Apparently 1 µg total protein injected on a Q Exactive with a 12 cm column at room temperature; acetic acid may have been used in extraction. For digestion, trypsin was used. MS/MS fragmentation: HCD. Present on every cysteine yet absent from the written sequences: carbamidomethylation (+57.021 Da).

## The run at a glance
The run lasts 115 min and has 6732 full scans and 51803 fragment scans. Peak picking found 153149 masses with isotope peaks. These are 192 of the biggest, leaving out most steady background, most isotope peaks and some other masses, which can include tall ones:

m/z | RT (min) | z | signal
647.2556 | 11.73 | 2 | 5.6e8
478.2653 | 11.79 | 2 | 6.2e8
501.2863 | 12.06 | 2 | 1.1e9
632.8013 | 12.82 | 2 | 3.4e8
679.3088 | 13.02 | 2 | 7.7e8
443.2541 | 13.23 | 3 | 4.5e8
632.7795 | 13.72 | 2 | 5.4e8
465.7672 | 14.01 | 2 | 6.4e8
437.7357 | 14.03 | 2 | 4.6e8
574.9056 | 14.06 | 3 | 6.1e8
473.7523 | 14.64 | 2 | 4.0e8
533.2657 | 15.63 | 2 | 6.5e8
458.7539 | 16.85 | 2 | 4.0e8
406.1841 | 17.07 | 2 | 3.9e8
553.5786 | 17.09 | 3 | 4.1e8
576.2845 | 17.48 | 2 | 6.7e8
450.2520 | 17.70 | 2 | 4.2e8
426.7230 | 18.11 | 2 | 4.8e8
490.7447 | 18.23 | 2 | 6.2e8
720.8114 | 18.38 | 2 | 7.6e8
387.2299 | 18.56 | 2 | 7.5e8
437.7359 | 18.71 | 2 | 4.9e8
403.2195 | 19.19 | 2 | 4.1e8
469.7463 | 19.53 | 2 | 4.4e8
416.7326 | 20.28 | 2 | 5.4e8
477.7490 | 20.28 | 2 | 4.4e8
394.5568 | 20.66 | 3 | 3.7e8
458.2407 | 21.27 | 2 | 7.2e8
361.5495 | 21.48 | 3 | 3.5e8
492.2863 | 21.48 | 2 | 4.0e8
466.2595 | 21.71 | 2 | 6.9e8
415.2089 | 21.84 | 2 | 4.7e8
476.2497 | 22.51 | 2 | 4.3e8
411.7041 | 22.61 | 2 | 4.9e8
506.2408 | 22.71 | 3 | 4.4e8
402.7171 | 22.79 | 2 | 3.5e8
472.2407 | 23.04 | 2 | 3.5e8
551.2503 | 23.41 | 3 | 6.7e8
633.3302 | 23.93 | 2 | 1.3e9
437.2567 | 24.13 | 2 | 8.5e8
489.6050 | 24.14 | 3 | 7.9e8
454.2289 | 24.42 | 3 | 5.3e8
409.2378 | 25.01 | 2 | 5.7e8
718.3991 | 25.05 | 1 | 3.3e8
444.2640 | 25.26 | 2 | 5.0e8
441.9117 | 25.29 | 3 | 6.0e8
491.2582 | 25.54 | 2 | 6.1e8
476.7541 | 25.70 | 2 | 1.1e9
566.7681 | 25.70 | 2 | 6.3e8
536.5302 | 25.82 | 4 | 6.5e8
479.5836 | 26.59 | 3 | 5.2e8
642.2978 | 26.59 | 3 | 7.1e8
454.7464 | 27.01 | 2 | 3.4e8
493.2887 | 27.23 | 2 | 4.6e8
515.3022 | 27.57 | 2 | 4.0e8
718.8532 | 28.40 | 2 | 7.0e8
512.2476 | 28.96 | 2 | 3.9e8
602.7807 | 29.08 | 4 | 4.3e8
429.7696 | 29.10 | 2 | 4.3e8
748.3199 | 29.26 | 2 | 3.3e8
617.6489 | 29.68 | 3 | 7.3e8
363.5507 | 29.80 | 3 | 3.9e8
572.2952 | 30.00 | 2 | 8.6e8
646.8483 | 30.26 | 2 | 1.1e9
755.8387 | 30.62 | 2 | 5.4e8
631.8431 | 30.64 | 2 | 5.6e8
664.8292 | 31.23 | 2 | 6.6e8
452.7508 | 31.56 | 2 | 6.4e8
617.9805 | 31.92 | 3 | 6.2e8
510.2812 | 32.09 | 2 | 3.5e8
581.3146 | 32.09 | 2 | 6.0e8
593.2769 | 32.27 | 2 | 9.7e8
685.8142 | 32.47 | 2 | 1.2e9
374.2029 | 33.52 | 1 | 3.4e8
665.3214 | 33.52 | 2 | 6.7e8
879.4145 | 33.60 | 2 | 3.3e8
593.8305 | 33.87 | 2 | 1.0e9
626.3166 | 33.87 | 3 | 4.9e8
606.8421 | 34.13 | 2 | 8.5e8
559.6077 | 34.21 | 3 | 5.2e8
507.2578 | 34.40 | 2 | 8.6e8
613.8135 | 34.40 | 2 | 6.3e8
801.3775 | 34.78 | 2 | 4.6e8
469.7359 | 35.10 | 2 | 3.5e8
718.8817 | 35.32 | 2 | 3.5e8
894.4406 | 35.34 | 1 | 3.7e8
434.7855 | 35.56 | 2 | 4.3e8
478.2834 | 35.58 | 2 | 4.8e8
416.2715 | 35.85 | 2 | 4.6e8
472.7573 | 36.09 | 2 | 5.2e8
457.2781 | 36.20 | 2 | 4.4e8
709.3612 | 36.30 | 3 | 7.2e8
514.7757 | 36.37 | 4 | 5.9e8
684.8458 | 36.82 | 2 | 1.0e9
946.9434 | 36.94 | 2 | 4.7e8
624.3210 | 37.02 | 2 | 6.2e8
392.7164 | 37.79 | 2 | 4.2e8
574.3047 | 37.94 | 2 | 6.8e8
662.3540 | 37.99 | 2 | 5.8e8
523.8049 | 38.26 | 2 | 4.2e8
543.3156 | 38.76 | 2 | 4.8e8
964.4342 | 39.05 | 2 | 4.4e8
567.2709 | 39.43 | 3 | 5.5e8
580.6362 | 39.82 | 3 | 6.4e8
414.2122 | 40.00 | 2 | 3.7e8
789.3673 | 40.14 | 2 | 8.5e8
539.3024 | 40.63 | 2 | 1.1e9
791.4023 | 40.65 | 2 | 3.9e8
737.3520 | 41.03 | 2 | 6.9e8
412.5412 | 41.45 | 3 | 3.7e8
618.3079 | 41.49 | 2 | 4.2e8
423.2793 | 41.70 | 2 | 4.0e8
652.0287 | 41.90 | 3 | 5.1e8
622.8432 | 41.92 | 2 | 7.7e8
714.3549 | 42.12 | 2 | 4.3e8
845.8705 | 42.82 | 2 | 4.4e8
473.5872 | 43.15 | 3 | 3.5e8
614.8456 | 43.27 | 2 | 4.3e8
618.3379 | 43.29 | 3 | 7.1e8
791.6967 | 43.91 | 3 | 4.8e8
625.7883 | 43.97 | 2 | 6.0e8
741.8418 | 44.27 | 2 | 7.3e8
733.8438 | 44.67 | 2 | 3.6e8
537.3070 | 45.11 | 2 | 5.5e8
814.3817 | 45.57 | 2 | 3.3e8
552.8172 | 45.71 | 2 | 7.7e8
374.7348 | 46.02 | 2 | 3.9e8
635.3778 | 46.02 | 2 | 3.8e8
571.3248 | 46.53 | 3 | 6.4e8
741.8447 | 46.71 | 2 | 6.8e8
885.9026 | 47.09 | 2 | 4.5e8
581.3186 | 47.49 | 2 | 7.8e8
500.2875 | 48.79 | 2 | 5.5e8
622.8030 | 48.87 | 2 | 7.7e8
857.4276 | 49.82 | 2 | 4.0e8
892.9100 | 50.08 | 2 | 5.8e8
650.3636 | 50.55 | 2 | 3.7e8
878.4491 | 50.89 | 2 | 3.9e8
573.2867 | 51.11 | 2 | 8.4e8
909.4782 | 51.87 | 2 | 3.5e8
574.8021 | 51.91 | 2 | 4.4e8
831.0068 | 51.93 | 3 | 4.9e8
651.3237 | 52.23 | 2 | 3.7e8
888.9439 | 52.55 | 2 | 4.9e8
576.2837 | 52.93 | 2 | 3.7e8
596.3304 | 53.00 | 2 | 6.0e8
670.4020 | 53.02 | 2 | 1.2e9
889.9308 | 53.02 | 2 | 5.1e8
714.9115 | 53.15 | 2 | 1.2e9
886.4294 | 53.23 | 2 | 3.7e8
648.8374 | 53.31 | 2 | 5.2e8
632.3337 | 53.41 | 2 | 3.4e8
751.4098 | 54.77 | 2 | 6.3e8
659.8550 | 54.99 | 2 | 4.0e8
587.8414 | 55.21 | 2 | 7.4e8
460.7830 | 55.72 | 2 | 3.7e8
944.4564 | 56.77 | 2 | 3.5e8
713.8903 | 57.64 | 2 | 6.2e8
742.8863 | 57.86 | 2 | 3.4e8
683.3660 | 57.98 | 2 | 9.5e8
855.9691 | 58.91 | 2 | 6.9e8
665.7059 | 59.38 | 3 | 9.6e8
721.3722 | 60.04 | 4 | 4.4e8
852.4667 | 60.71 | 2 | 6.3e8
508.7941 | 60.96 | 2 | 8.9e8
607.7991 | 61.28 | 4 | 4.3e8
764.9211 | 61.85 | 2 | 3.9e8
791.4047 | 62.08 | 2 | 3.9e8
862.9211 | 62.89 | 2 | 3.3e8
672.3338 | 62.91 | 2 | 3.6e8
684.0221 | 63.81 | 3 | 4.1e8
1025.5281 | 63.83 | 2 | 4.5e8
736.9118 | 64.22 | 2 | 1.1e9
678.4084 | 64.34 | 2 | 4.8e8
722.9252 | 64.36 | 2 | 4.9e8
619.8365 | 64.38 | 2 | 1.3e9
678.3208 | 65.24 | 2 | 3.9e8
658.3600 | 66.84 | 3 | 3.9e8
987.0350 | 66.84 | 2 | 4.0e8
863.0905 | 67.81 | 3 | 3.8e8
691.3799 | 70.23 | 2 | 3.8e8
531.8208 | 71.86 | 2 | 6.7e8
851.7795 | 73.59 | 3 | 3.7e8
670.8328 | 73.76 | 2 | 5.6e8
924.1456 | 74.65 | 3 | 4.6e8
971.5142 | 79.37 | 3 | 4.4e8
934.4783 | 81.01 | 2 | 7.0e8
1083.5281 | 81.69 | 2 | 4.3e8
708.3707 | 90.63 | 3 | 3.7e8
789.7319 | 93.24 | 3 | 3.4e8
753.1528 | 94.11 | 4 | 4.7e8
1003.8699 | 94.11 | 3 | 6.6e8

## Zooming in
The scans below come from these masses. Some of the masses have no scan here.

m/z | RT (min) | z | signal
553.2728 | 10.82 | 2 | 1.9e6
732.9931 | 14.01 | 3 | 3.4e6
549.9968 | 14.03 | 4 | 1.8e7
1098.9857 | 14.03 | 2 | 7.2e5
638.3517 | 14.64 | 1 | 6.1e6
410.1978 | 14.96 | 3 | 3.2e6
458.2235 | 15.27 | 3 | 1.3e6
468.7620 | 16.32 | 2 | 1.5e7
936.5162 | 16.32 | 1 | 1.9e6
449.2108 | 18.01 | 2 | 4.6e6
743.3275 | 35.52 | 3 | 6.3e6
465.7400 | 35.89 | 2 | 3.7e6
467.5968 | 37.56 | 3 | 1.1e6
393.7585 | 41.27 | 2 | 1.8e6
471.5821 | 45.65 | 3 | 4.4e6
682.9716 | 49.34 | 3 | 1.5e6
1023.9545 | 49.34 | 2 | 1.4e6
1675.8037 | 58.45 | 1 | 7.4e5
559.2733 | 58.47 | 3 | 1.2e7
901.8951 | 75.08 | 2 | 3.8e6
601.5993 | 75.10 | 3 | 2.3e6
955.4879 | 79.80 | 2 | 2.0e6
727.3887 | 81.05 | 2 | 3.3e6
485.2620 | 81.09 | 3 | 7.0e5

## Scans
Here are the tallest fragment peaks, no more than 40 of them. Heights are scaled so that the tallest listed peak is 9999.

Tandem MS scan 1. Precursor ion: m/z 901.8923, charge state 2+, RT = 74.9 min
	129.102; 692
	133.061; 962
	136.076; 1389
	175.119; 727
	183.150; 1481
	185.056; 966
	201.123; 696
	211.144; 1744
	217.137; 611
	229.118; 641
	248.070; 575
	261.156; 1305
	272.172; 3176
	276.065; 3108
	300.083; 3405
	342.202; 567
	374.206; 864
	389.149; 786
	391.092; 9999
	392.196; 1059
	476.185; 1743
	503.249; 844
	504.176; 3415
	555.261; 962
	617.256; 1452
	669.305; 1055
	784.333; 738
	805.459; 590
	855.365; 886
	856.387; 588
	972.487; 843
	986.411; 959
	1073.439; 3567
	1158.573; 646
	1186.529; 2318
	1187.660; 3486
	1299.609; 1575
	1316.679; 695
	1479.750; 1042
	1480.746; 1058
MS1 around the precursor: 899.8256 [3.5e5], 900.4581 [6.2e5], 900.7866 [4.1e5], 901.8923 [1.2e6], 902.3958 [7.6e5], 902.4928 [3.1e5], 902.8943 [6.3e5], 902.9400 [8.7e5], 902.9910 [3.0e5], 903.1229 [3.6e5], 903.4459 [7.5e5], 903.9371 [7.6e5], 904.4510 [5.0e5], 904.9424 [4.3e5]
Ions assigned:
y2+ 261.156
y3+ 392.196
y4+ 555.261
y5+ 669.305
y6+ 784.333
y7+ 855.365
y8+ 986.411
y9+ 1073.439
y10+ 1186.529
y11+ 1299.609
b2+ 276.065
b3+ 391.092
b4+ 504.176
b5+ 617.256
y1-H2O+ 129.102
a2+ 248.070
a4+ 476.185
internal-LS 201.123
internal-DI 229.118
internal-DIL 342.202
internal-CDI 389.149
imm(Y) 136.076
Call: DCDILLSMADNYMNK
Probability correct: 99%

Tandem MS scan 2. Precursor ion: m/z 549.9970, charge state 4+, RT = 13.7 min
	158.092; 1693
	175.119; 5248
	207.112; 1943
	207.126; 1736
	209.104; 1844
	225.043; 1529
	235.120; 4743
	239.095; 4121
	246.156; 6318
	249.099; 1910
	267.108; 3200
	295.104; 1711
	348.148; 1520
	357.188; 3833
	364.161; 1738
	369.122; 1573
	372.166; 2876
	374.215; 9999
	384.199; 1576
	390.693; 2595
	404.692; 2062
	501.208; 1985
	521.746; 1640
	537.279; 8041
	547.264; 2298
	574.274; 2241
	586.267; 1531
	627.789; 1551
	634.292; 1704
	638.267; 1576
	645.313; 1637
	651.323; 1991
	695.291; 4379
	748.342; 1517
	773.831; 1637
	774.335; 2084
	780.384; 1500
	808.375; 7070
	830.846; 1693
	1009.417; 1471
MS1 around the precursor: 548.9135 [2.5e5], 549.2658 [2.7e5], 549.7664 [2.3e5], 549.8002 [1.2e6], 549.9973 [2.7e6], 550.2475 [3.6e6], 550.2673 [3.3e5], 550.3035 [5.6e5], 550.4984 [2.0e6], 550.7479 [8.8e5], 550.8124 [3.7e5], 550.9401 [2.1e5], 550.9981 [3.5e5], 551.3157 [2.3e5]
Ions assigned:
y1+ 175.119
y2+ 246.156
y3+ 374.215
y4+ 537.279
y5+ 651.323
b3+ 372.166
b4+ 501.208
b5+ 638.267
b6+ 695.291
b6++ 348.148
b7+ 808.375
b7++ 404.692
b9++ 521.746
b10++ 586.267
b13++ 773.831
b14++ 830.846
y1-NH3+ 158.092
y3-NH3+ 357.188
y5-NH3+ 634.292
y6-NH3+ 748.342
y8-NH3+ 1009.417
b11-H2O++ 627.789
a2+ 207.112
a7+ 780.384
internal-PH-CO 207.126
internal-AH 209.104
internal-PH 235.120
internal-HE-H2O 249.099
internal-HE 267.108
internal-PHE 364.161
b13++ M+1 774.335
Call: YAHEHGIPHETCNNYQAR
Probability correct: 99%

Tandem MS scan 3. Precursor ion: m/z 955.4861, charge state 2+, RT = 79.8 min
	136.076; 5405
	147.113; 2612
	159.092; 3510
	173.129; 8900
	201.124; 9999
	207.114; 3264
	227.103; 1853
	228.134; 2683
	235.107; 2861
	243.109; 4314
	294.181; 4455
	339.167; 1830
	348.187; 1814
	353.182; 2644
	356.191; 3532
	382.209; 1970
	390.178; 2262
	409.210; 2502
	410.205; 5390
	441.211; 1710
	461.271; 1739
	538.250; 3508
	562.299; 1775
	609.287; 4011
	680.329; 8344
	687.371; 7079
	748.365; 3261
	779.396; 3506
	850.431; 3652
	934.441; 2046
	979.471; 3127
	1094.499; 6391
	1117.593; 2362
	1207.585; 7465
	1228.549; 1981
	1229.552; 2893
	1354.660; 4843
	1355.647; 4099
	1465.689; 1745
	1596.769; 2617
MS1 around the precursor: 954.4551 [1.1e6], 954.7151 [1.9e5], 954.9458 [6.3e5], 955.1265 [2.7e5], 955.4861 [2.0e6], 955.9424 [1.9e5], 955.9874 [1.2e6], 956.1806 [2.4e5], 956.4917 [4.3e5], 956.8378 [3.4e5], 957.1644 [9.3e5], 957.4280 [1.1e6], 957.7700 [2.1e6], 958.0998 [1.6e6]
Ions assigned:
y1+ 147.113
y2+ 294.181
y3+ 409.210
y4+ 538.250
y5+ 609.287
y6+ 680.329
y7+ 779.396
y8+ 850.431
y9+ 979.471
y10+ 1094.499
y11+ 1207.585
y12+ 1354.660
y14+ 1596.769
b2+ 201.124
y13-NH3+ 1465.689
a2+ 173.129
internal-IN 228.134
internal-NQ 243.109
internal-INQ 356.191
internal-NQF 390.178
Call: TVINQFLDEAVAAEDFK
Probability correct: 99%

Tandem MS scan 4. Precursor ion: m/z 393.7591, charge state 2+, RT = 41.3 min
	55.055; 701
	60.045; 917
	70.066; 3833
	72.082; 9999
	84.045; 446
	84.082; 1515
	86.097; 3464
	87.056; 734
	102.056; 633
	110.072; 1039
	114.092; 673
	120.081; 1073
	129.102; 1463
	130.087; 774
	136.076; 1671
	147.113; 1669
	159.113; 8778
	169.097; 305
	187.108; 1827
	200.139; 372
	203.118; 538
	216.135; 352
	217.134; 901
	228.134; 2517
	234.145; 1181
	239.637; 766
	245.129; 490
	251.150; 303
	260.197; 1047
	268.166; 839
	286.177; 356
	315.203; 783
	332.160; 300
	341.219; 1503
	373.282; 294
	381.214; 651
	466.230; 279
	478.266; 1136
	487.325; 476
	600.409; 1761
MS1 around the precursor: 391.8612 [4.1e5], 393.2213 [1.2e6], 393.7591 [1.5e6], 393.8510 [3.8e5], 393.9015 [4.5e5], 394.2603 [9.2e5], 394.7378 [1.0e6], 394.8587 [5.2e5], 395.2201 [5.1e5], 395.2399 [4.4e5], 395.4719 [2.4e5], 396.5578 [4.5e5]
Ions assigned:
y1+ 147.113
y2+ 260.197
y3+ 373.282
y4+ 487.325
y5+ 600.409
b2+ 187.108
y1-H2O+ 129.102
y1-NH3+ 130.087
b2-H2O+ 169.097
a1+ 60.045
a2+ 159.113
internal-LN-CO 200.139
internal-LN 228.134
internal-LNI 341.219
imm(V) 72.082
imm(K-NH3) 84.082
imm(L/I) 86.097
imm(N) 87.056
Call: SVLNILK
Probability correct: 99%

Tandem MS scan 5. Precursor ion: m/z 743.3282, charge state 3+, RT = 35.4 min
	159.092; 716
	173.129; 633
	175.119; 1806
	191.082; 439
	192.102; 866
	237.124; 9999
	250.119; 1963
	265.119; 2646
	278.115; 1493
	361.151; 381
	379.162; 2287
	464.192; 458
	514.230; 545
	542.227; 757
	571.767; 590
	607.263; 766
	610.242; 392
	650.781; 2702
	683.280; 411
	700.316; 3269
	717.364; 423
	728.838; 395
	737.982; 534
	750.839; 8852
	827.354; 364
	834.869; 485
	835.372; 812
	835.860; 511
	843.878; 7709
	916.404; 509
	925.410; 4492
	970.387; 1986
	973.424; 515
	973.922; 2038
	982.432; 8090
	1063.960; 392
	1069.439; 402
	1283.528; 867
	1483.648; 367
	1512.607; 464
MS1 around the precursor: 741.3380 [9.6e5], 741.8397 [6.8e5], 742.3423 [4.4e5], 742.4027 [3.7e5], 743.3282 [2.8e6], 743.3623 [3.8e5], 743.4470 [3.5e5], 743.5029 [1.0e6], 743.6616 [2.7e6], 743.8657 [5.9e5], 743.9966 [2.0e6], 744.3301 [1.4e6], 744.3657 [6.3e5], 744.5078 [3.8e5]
Ions assigned: no assignments
Call: unidentified

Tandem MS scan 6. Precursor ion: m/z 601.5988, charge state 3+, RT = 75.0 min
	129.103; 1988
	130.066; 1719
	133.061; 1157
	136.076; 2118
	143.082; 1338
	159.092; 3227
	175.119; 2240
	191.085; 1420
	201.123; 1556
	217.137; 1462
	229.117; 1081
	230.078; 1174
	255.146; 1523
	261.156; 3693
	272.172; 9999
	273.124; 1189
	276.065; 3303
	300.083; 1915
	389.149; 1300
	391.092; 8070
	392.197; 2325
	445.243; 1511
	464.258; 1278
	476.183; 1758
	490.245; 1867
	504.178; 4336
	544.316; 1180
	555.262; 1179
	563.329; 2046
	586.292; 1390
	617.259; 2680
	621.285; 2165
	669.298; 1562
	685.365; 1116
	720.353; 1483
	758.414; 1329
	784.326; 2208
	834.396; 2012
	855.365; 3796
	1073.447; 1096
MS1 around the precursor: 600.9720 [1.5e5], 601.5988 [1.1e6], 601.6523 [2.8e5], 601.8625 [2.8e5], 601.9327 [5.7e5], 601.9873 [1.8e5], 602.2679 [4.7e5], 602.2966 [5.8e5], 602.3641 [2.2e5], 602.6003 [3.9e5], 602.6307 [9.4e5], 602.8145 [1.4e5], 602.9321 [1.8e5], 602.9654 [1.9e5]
The same neutral mass as scan 1, in a different charge state and at about the same time. Recurring here: scan 1's b5+, y2+, y3+, y4+, y5+, y6+, y7+ and y9+.
Ions assigned:
y2+ 261.156
y3+ 392.197
y4+ 555.262
y5+ 669.298
y6+ 784.326
y7+ 855.365
y9+ 1073.447
b2+ 276.065
b3+ 391.092
b4+ 504.178
b5+ 617.259
y1-H2O+ 129.103
a4+ 476.183
internal-LS 201.123
internal-DI 229.117
internal-DN 230.078
internal-CDI 389.149
imm(Y) 136.076
Call: DCDILLSMADNYMNK
Probability correct: 99%

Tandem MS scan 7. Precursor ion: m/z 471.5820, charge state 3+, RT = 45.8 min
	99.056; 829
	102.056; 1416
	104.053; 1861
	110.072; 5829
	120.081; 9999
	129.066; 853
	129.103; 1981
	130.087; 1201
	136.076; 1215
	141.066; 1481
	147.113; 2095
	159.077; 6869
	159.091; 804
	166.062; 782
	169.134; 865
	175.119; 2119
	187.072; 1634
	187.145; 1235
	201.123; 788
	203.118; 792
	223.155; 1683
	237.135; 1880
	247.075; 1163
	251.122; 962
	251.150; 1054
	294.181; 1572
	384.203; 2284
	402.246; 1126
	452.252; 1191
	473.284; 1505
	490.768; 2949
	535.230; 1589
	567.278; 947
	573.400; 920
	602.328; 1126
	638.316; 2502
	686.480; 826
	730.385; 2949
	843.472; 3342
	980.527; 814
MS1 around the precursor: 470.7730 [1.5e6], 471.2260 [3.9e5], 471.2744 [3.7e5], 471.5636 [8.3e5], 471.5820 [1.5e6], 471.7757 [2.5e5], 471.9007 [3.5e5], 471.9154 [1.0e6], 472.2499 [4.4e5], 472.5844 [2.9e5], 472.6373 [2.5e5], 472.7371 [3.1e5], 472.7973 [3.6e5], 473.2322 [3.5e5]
Ions assigned:
y1+ 175.119
y3+ 402.246
y4+ 473.284
y5+ 602.328
y6+ 730.385
y7+ 843.472
y8+ 980.527
y8++ 490.768
b2+ 187.072
a2+ 159.077
internal-HI-CO 223.155
internal-VH 237.135
internal-HI 251.150
internal-FVH 384.203
imm(E) 102.056
imm(H) 110.072
imm(F) 120.081
Call: DAFVHIQEALNR
Probability correct: 99%

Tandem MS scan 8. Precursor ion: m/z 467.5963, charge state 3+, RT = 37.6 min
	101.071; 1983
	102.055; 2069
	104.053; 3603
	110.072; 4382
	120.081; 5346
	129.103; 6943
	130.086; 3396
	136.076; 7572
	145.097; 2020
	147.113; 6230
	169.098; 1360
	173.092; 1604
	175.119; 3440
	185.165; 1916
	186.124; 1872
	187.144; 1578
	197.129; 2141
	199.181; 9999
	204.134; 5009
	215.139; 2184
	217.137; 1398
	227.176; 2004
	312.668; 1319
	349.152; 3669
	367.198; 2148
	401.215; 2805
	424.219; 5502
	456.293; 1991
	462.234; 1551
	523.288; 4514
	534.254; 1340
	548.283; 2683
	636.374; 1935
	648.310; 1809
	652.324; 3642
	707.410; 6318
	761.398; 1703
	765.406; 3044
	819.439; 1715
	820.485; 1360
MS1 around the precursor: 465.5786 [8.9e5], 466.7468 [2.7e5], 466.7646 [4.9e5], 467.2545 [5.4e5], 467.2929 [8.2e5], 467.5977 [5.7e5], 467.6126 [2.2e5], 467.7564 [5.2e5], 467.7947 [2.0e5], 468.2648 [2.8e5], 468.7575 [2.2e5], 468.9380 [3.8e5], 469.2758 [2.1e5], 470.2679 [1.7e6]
Ions assigned:
y1+ 147.113
y2+ 204.134
y3+ 367.198
y4+ 424.219
y5+ 523.288
y6+ 636.374
b6+ 652.324
b7+ 765.406
y1-H2O+ 129.103
y1-NH3+ 130.086
y2-H2O+ 186.124
a2+ 217.137
internal-LI-CO 199.181
internal-LI 227.176
imm(M) 104.053
imm(H) 110.072
imm(Y) 136.076
Call: MLNHGVLIVGYGK
Probability correct: 99%

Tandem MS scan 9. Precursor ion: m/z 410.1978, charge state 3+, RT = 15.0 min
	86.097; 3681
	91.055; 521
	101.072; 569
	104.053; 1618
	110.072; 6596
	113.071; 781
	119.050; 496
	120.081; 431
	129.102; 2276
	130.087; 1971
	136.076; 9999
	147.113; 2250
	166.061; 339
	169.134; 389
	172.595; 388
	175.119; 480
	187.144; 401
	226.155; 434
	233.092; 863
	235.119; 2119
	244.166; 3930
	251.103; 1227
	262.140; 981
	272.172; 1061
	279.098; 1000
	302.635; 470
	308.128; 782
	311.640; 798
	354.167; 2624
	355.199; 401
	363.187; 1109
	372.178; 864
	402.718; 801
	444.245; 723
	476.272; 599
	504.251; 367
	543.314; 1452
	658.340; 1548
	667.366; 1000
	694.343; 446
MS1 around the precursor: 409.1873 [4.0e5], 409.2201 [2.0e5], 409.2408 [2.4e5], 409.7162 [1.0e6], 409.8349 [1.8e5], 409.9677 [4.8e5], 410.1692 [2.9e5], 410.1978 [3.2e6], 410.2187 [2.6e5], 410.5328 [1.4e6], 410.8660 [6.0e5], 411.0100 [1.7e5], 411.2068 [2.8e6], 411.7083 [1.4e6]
Ions assigned:
y1+ 147.113
y2+ 262.140
y3+ 363.187
y4+ 476.272
y6+ 694.343
b2+ 235.119
b3+ 372.178
b5++ 311.640
y1-H2O+ 129.102
y1-NH3+ 130.087
b3-H2O+ 354.167
b5-H2O++ 302.635
internal-YS-H2O 233.092
internal-YS 251.103
imm(L/I) 86.097
imm(M) 104.053
imm(H) 110.072
imm(Y) 136.076
Call: HPHYSMLTDK
Probability correct: 99%

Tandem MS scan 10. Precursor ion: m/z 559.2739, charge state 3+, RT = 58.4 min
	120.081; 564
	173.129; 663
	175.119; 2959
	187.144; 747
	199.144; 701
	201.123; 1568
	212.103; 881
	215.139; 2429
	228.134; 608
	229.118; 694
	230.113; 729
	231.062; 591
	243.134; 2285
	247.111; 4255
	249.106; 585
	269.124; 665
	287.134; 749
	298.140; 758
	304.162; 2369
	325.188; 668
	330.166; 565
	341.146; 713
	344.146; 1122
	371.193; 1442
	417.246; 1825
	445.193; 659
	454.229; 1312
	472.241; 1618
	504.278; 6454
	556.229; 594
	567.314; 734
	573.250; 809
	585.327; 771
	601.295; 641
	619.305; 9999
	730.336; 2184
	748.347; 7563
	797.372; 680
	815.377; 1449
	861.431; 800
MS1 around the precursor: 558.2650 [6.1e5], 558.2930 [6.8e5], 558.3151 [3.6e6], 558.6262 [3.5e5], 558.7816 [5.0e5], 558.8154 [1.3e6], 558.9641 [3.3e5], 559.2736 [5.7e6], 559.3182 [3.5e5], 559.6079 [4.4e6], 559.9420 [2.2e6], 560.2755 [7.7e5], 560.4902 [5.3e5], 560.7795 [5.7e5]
Ions assigned:
y1+ 175.119
y2+ 304.162
y3+ 417.246
y4+ 504.278
y5+ 619.305
y6+ 748.347
y7+ 861.431
b2+ 243.134
b3+ 371.193
b4+ 472.241
b5+ 585.327
b7+ 815.377
y2-NH3+ 287.134
y5-H2O+ 601.295
y6-H2O+ 730.336
b4-H2O+ 454.229
b5-H2O+ 567.314
b7-H2O+ 797.372
a2+ 215.139
internal-SL-CO 173.129
internal-SL 201.123
internal-QT-H2O 212.103
internal-LD 229.118
internal-QT 230.113
internal-DD 231.062
internal-TLD 330.166
internal-LDD 344.146
internal-TLDD 445.193
Call: LEQTLDDLEDSLER
Probability correct: 99%

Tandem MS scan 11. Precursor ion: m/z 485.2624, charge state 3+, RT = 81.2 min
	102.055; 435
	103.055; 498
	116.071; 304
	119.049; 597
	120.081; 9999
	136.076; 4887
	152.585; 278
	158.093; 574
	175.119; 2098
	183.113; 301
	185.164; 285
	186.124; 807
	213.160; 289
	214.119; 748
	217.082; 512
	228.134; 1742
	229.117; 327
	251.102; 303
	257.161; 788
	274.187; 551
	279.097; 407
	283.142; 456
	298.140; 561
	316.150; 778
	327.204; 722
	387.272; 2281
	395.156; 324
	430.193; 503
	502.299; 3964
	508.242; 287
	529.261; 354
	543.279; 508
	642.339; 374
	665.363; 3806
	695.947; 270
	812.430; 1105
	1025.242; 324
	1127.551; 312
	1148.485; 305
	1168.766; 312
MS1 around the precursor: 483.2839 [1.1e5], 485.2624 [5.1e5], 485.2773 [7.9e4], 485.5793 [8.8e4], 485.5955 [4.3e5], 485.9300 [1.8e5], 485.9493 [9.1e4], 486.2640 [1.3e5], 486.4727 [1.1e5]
Ions assigned:
y1+ 175.119
y2+ 274.187
y3+ 387.272
y4+ 502.299
y5+ 665.363
y6+ 812.430
b2+ 228.134
b3+ 327.204
b5+ 543.279
y1-NH3+ 158.093
y2-NH3+ 257.161
internal-LV-CO 185.164
internal-NV-CO 186.124
internal-LV 213.160
internal-NV 214.119
internal-SE 217.082
internal-EV 229.117
internal-YD-CO 251.102
internal-YD 279.097
internal-VSE-H2O 298.140
internal-VSE 316.150
internal-NVSE 430.193
imm(E) 102.055
imm(F) 120.081
imm(Y) 136.076
Call: INVSEVFYDLVR
Probability correct: 99%

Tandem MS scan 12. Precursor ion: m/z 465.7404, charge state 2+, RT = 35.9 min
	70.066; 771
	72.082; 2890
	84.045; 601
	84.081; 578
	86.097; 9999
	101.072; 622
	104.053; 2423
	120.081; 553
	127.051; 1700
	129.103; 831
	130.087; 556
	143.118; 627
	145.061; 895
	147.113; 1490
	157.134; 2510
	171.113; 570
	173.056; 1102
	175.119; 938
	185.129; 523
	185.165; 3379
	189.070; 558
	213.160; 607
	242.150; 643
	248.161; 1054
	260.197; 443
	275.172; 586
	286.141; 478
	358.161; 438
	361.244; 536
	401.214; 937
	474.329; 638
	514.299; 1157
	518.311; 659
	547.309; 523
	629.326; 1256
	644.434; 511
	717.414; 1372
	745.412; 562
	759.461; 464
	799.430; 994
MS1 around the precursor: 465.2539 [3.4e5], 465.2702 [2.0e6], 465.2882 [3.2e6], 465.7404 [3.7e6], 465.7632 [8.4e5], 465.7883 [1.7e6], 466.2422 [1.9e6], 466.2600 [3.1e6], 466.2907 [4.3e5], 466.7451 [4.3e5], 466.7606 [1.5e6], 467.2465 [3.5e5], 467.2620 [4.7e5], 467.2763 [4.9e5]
Ions assigned:
y1+ 175.119
y3+ 401.214
y4+ 514.299
y5+ 629.326
y7+ 799.430
b2+ 189.070
internal-GID 286.141
imm(P) 70.066
imm(E-H2O) 84.045
imm(L/I) 86.097
imm(M) 104.053
Call: MGIDLPER
Probability correct: 99%

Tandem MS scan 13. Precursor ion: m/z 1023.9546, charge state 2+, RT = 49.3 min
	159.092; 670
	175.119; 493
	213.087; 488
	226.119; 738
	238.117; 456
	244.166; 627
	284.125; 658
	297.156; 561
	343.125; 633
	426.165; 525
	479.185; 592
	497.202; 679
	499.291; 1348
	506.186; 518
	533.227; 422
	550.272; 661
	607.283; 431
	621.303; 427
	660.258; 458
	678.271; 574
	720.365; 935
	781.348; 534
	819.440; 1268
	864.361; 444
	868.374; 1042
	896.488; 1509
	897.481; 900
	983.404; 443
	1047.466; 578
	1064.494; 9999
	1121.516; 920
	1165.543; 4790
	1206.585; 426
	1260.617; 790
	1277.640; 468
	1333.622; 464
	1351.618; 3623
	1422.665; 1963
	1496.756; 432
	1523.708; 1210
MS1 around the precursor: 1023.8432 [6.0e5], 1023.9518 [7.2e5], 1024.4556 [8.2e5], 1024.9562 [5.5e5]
Ions assigned:
y1+ 175.119
y4+ 550.272
y5+ 621.303
y6+ 781.348
y7+ 868.374
y9+ 1064.494
y10+ 1165.543
y11+ 1351.618
y12+ 1422.665
y13+ 1523.708
b9+ 983.404
y9-NH3+ 1047.466
y11-H2O+ 1333.622
b5-H2O+ 506.186
b7-H2O+ 678.271
b8-H2O+ 864.361
imm(W) 159.092
Call: YSDGTTAWTPVSCANNFR
Probability correct: 99%

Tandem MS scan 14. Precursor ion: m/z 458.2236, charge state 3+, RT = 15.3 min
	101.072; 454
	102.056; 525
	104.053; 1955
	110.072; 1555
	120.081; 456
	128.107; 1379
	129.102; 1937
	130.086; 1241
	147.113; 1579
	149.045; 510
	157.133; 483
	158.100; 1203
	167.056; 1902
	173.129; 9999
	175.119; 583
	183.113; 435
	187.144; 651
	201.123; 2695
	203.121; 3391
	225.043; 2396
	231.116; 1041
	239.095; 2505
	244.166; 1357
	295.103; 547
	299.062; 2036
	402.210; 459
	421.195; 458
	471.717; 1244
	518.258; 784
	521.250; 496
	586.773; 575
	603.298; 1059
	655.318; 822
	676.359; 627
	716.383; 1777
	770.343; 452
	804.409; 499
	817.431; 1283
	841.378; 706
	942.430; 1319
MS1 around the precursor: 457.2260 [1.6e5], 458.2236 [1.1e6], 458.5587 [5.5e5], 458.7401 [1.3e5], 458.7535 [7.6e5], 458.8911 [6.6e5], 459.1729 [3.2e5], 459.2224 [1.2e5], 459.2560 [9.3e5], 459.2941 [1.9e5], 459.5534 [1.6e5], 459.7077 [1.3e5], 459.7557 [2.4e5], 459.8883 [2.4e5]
Ions assigned:
y1+ 147.113
y5+ 518.258
y6+ 655.318
y7+ 770.343
y8+ 841.378
y8++ 421.195
y9+ 942.430
y9++ 471.717
y10++ 521.250
y11++ 586.773
b2+ 201.123
y1-H2O+ 129.102
y1-NH3+ 130.086
b2-H2O+ 183.113
a2+ 173.129
internal-MV-CO 203.121
internal-MV 231.116
imm(E) 102.056
imm(M) 104.053
imm(H) 110.072
Call: SLMVTADHGNAEK
Probability correct: 99%

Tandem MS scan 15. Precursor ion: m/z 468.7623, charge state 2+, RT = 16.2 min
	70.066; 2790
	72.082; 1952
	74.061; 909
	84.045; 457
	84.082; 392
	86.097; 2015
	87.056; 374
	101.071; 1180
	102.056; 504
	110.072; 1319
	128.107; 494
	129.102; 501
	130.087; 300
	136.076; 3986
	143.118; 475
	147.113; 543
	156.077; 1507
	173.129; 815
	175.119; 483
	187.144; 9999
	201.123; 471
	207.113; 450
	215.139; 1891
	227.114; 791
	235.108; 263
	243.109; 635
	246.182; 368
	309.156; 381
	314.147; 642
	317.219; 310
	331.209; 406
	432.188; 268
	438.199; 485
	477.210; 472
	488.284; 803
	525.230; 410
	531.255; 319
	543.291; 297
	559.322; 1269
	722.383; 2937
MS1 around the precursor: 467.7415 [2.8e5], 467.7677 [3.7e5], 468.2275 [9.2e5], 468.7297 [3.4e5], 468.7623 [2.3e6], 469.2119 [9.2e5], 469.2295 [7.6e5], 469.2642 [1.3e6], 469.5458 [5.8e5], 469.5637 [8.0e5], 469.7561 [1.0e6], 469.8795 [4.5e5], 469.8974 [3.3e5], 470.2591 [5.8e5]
Ions assigned:
y1+ 147.113
y2+ 246.182
y3+ 317.219
y5+ 488.284
y6+ 559.322
y7+ 722.383
b2+ 215.139
y1-H2O+ 129.102
y1-NH3+ 130.087
a1+ 74.061
a2+ 187.144
internal-YA-CO 207.113
internal-YA 235.108
internal-AGN 243.109
internal-AGNA 314.147
imm(V) 72.082
imm(K-NH3) 84.082
imm(L/I) 86.097
imm(N) 87.056
imm(Y) 136.076
Call: TLYAGNAVK
Probability correct: 99%

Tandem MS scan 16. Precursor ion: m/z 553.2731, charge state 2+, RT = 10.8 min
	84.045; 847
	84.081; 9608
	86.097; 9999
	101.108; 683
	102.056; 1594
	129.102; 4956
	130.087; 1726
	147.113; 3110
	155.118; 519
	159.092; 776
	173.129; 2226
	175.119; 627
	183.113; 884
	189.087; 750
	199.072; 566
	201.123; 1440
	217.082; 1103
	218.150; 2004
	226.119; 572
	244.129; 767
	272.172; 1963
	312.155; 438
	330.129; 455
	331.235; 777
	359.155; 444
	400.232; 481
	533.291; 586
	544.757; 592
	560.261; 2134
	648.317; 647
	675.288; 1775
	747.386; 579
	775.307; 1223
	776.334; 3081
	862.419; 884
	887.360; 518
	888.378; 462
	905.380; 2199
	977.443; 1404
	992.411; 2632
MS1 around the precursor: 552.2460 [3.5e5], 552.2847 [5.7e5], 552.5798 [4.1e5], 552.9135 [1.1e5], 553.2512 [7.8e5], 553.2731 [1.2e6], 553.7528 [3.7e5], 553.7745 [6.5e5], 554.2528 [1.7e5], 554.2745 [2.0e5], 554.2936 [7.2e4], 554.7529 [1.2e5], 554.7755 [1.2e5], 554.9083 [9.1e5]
Ions assigned:
y1+ 147.113
y2+ 218.150
y3+ 331.235
y5+ 533.291
y6+ 648.317
y7+ 747.386
y8+ 862.419
y9+ 977.443
b2+ 244.129
b3+ 359.155
b7+ 775.307
y1-H2O+ 129.102
y1-NH3+ 130.087
y2-NH3+ 201.123
b2-H2O+ 226.119
a1+ 101.108
precursor-NH3++ 544.757
internal-DDV 330.129
imm(K-NH3) 84.081
imm(L/I) 86.097
Call: KDDVDSDIAK
Probability correct: 99%
Probably co-isolated: LSETDCQPR, 2+, precursor 553.25. Ions: y1+ 175.119, y2+ 272.172, y3+ 400.232, y4+ 560.261, y5+ 675.288, y6+ 776.334, y7+ 905.380, y8+ 992.411

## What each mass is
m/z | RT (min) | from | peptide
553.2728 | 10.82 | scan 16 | KDDVDSDIAK
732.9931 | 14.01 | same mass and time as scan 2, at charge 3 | YAHEHGIPHETCNNYQAR
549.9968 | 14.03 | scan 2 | YAHEHGIPHETCNNYQAR
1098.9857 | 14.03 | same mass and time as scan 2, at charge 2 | YAHEHGIPHETCNNYQAR
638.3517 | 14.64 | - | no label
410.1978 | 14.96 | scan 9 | HPHYSMLTDK
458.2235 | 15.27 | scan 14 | SLMVTADHGNAEK
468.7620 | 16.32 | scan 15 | TLYAGNAVK
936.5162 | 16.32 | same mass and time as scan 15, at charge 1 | TLYAGNAVK
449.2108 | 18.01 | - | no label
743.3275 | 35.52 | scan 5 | no label
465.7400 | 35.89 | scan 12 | MGIDLPER
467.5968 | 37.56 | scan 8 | MLNHGVLIVGYGK
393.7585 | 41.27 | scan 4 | SVLNILK
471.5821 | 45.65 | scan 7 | DAFVHIQEALNR
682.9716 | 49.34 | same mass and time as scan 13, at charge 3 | YSDGTTAWTPVSCANNFR
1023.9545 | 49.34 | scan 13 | YSDGTTAWTPVSCANNFR
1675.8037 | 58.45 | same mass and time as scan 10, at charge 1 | LEQTLDDLEDSLER
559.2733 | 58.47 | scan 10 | LEQTLDDLEDSLER
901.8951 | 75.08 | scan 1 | DCDILLSMADNYMNK
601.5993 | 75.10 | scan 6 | DCDILLSMADNYMNK
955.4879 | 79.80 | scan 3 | TVINQFLDEAVAAEDFK
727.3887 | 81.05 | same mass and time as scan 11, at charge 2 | INVSEVFYDLVR
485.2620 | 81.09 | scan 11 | INVSEVFYDLVR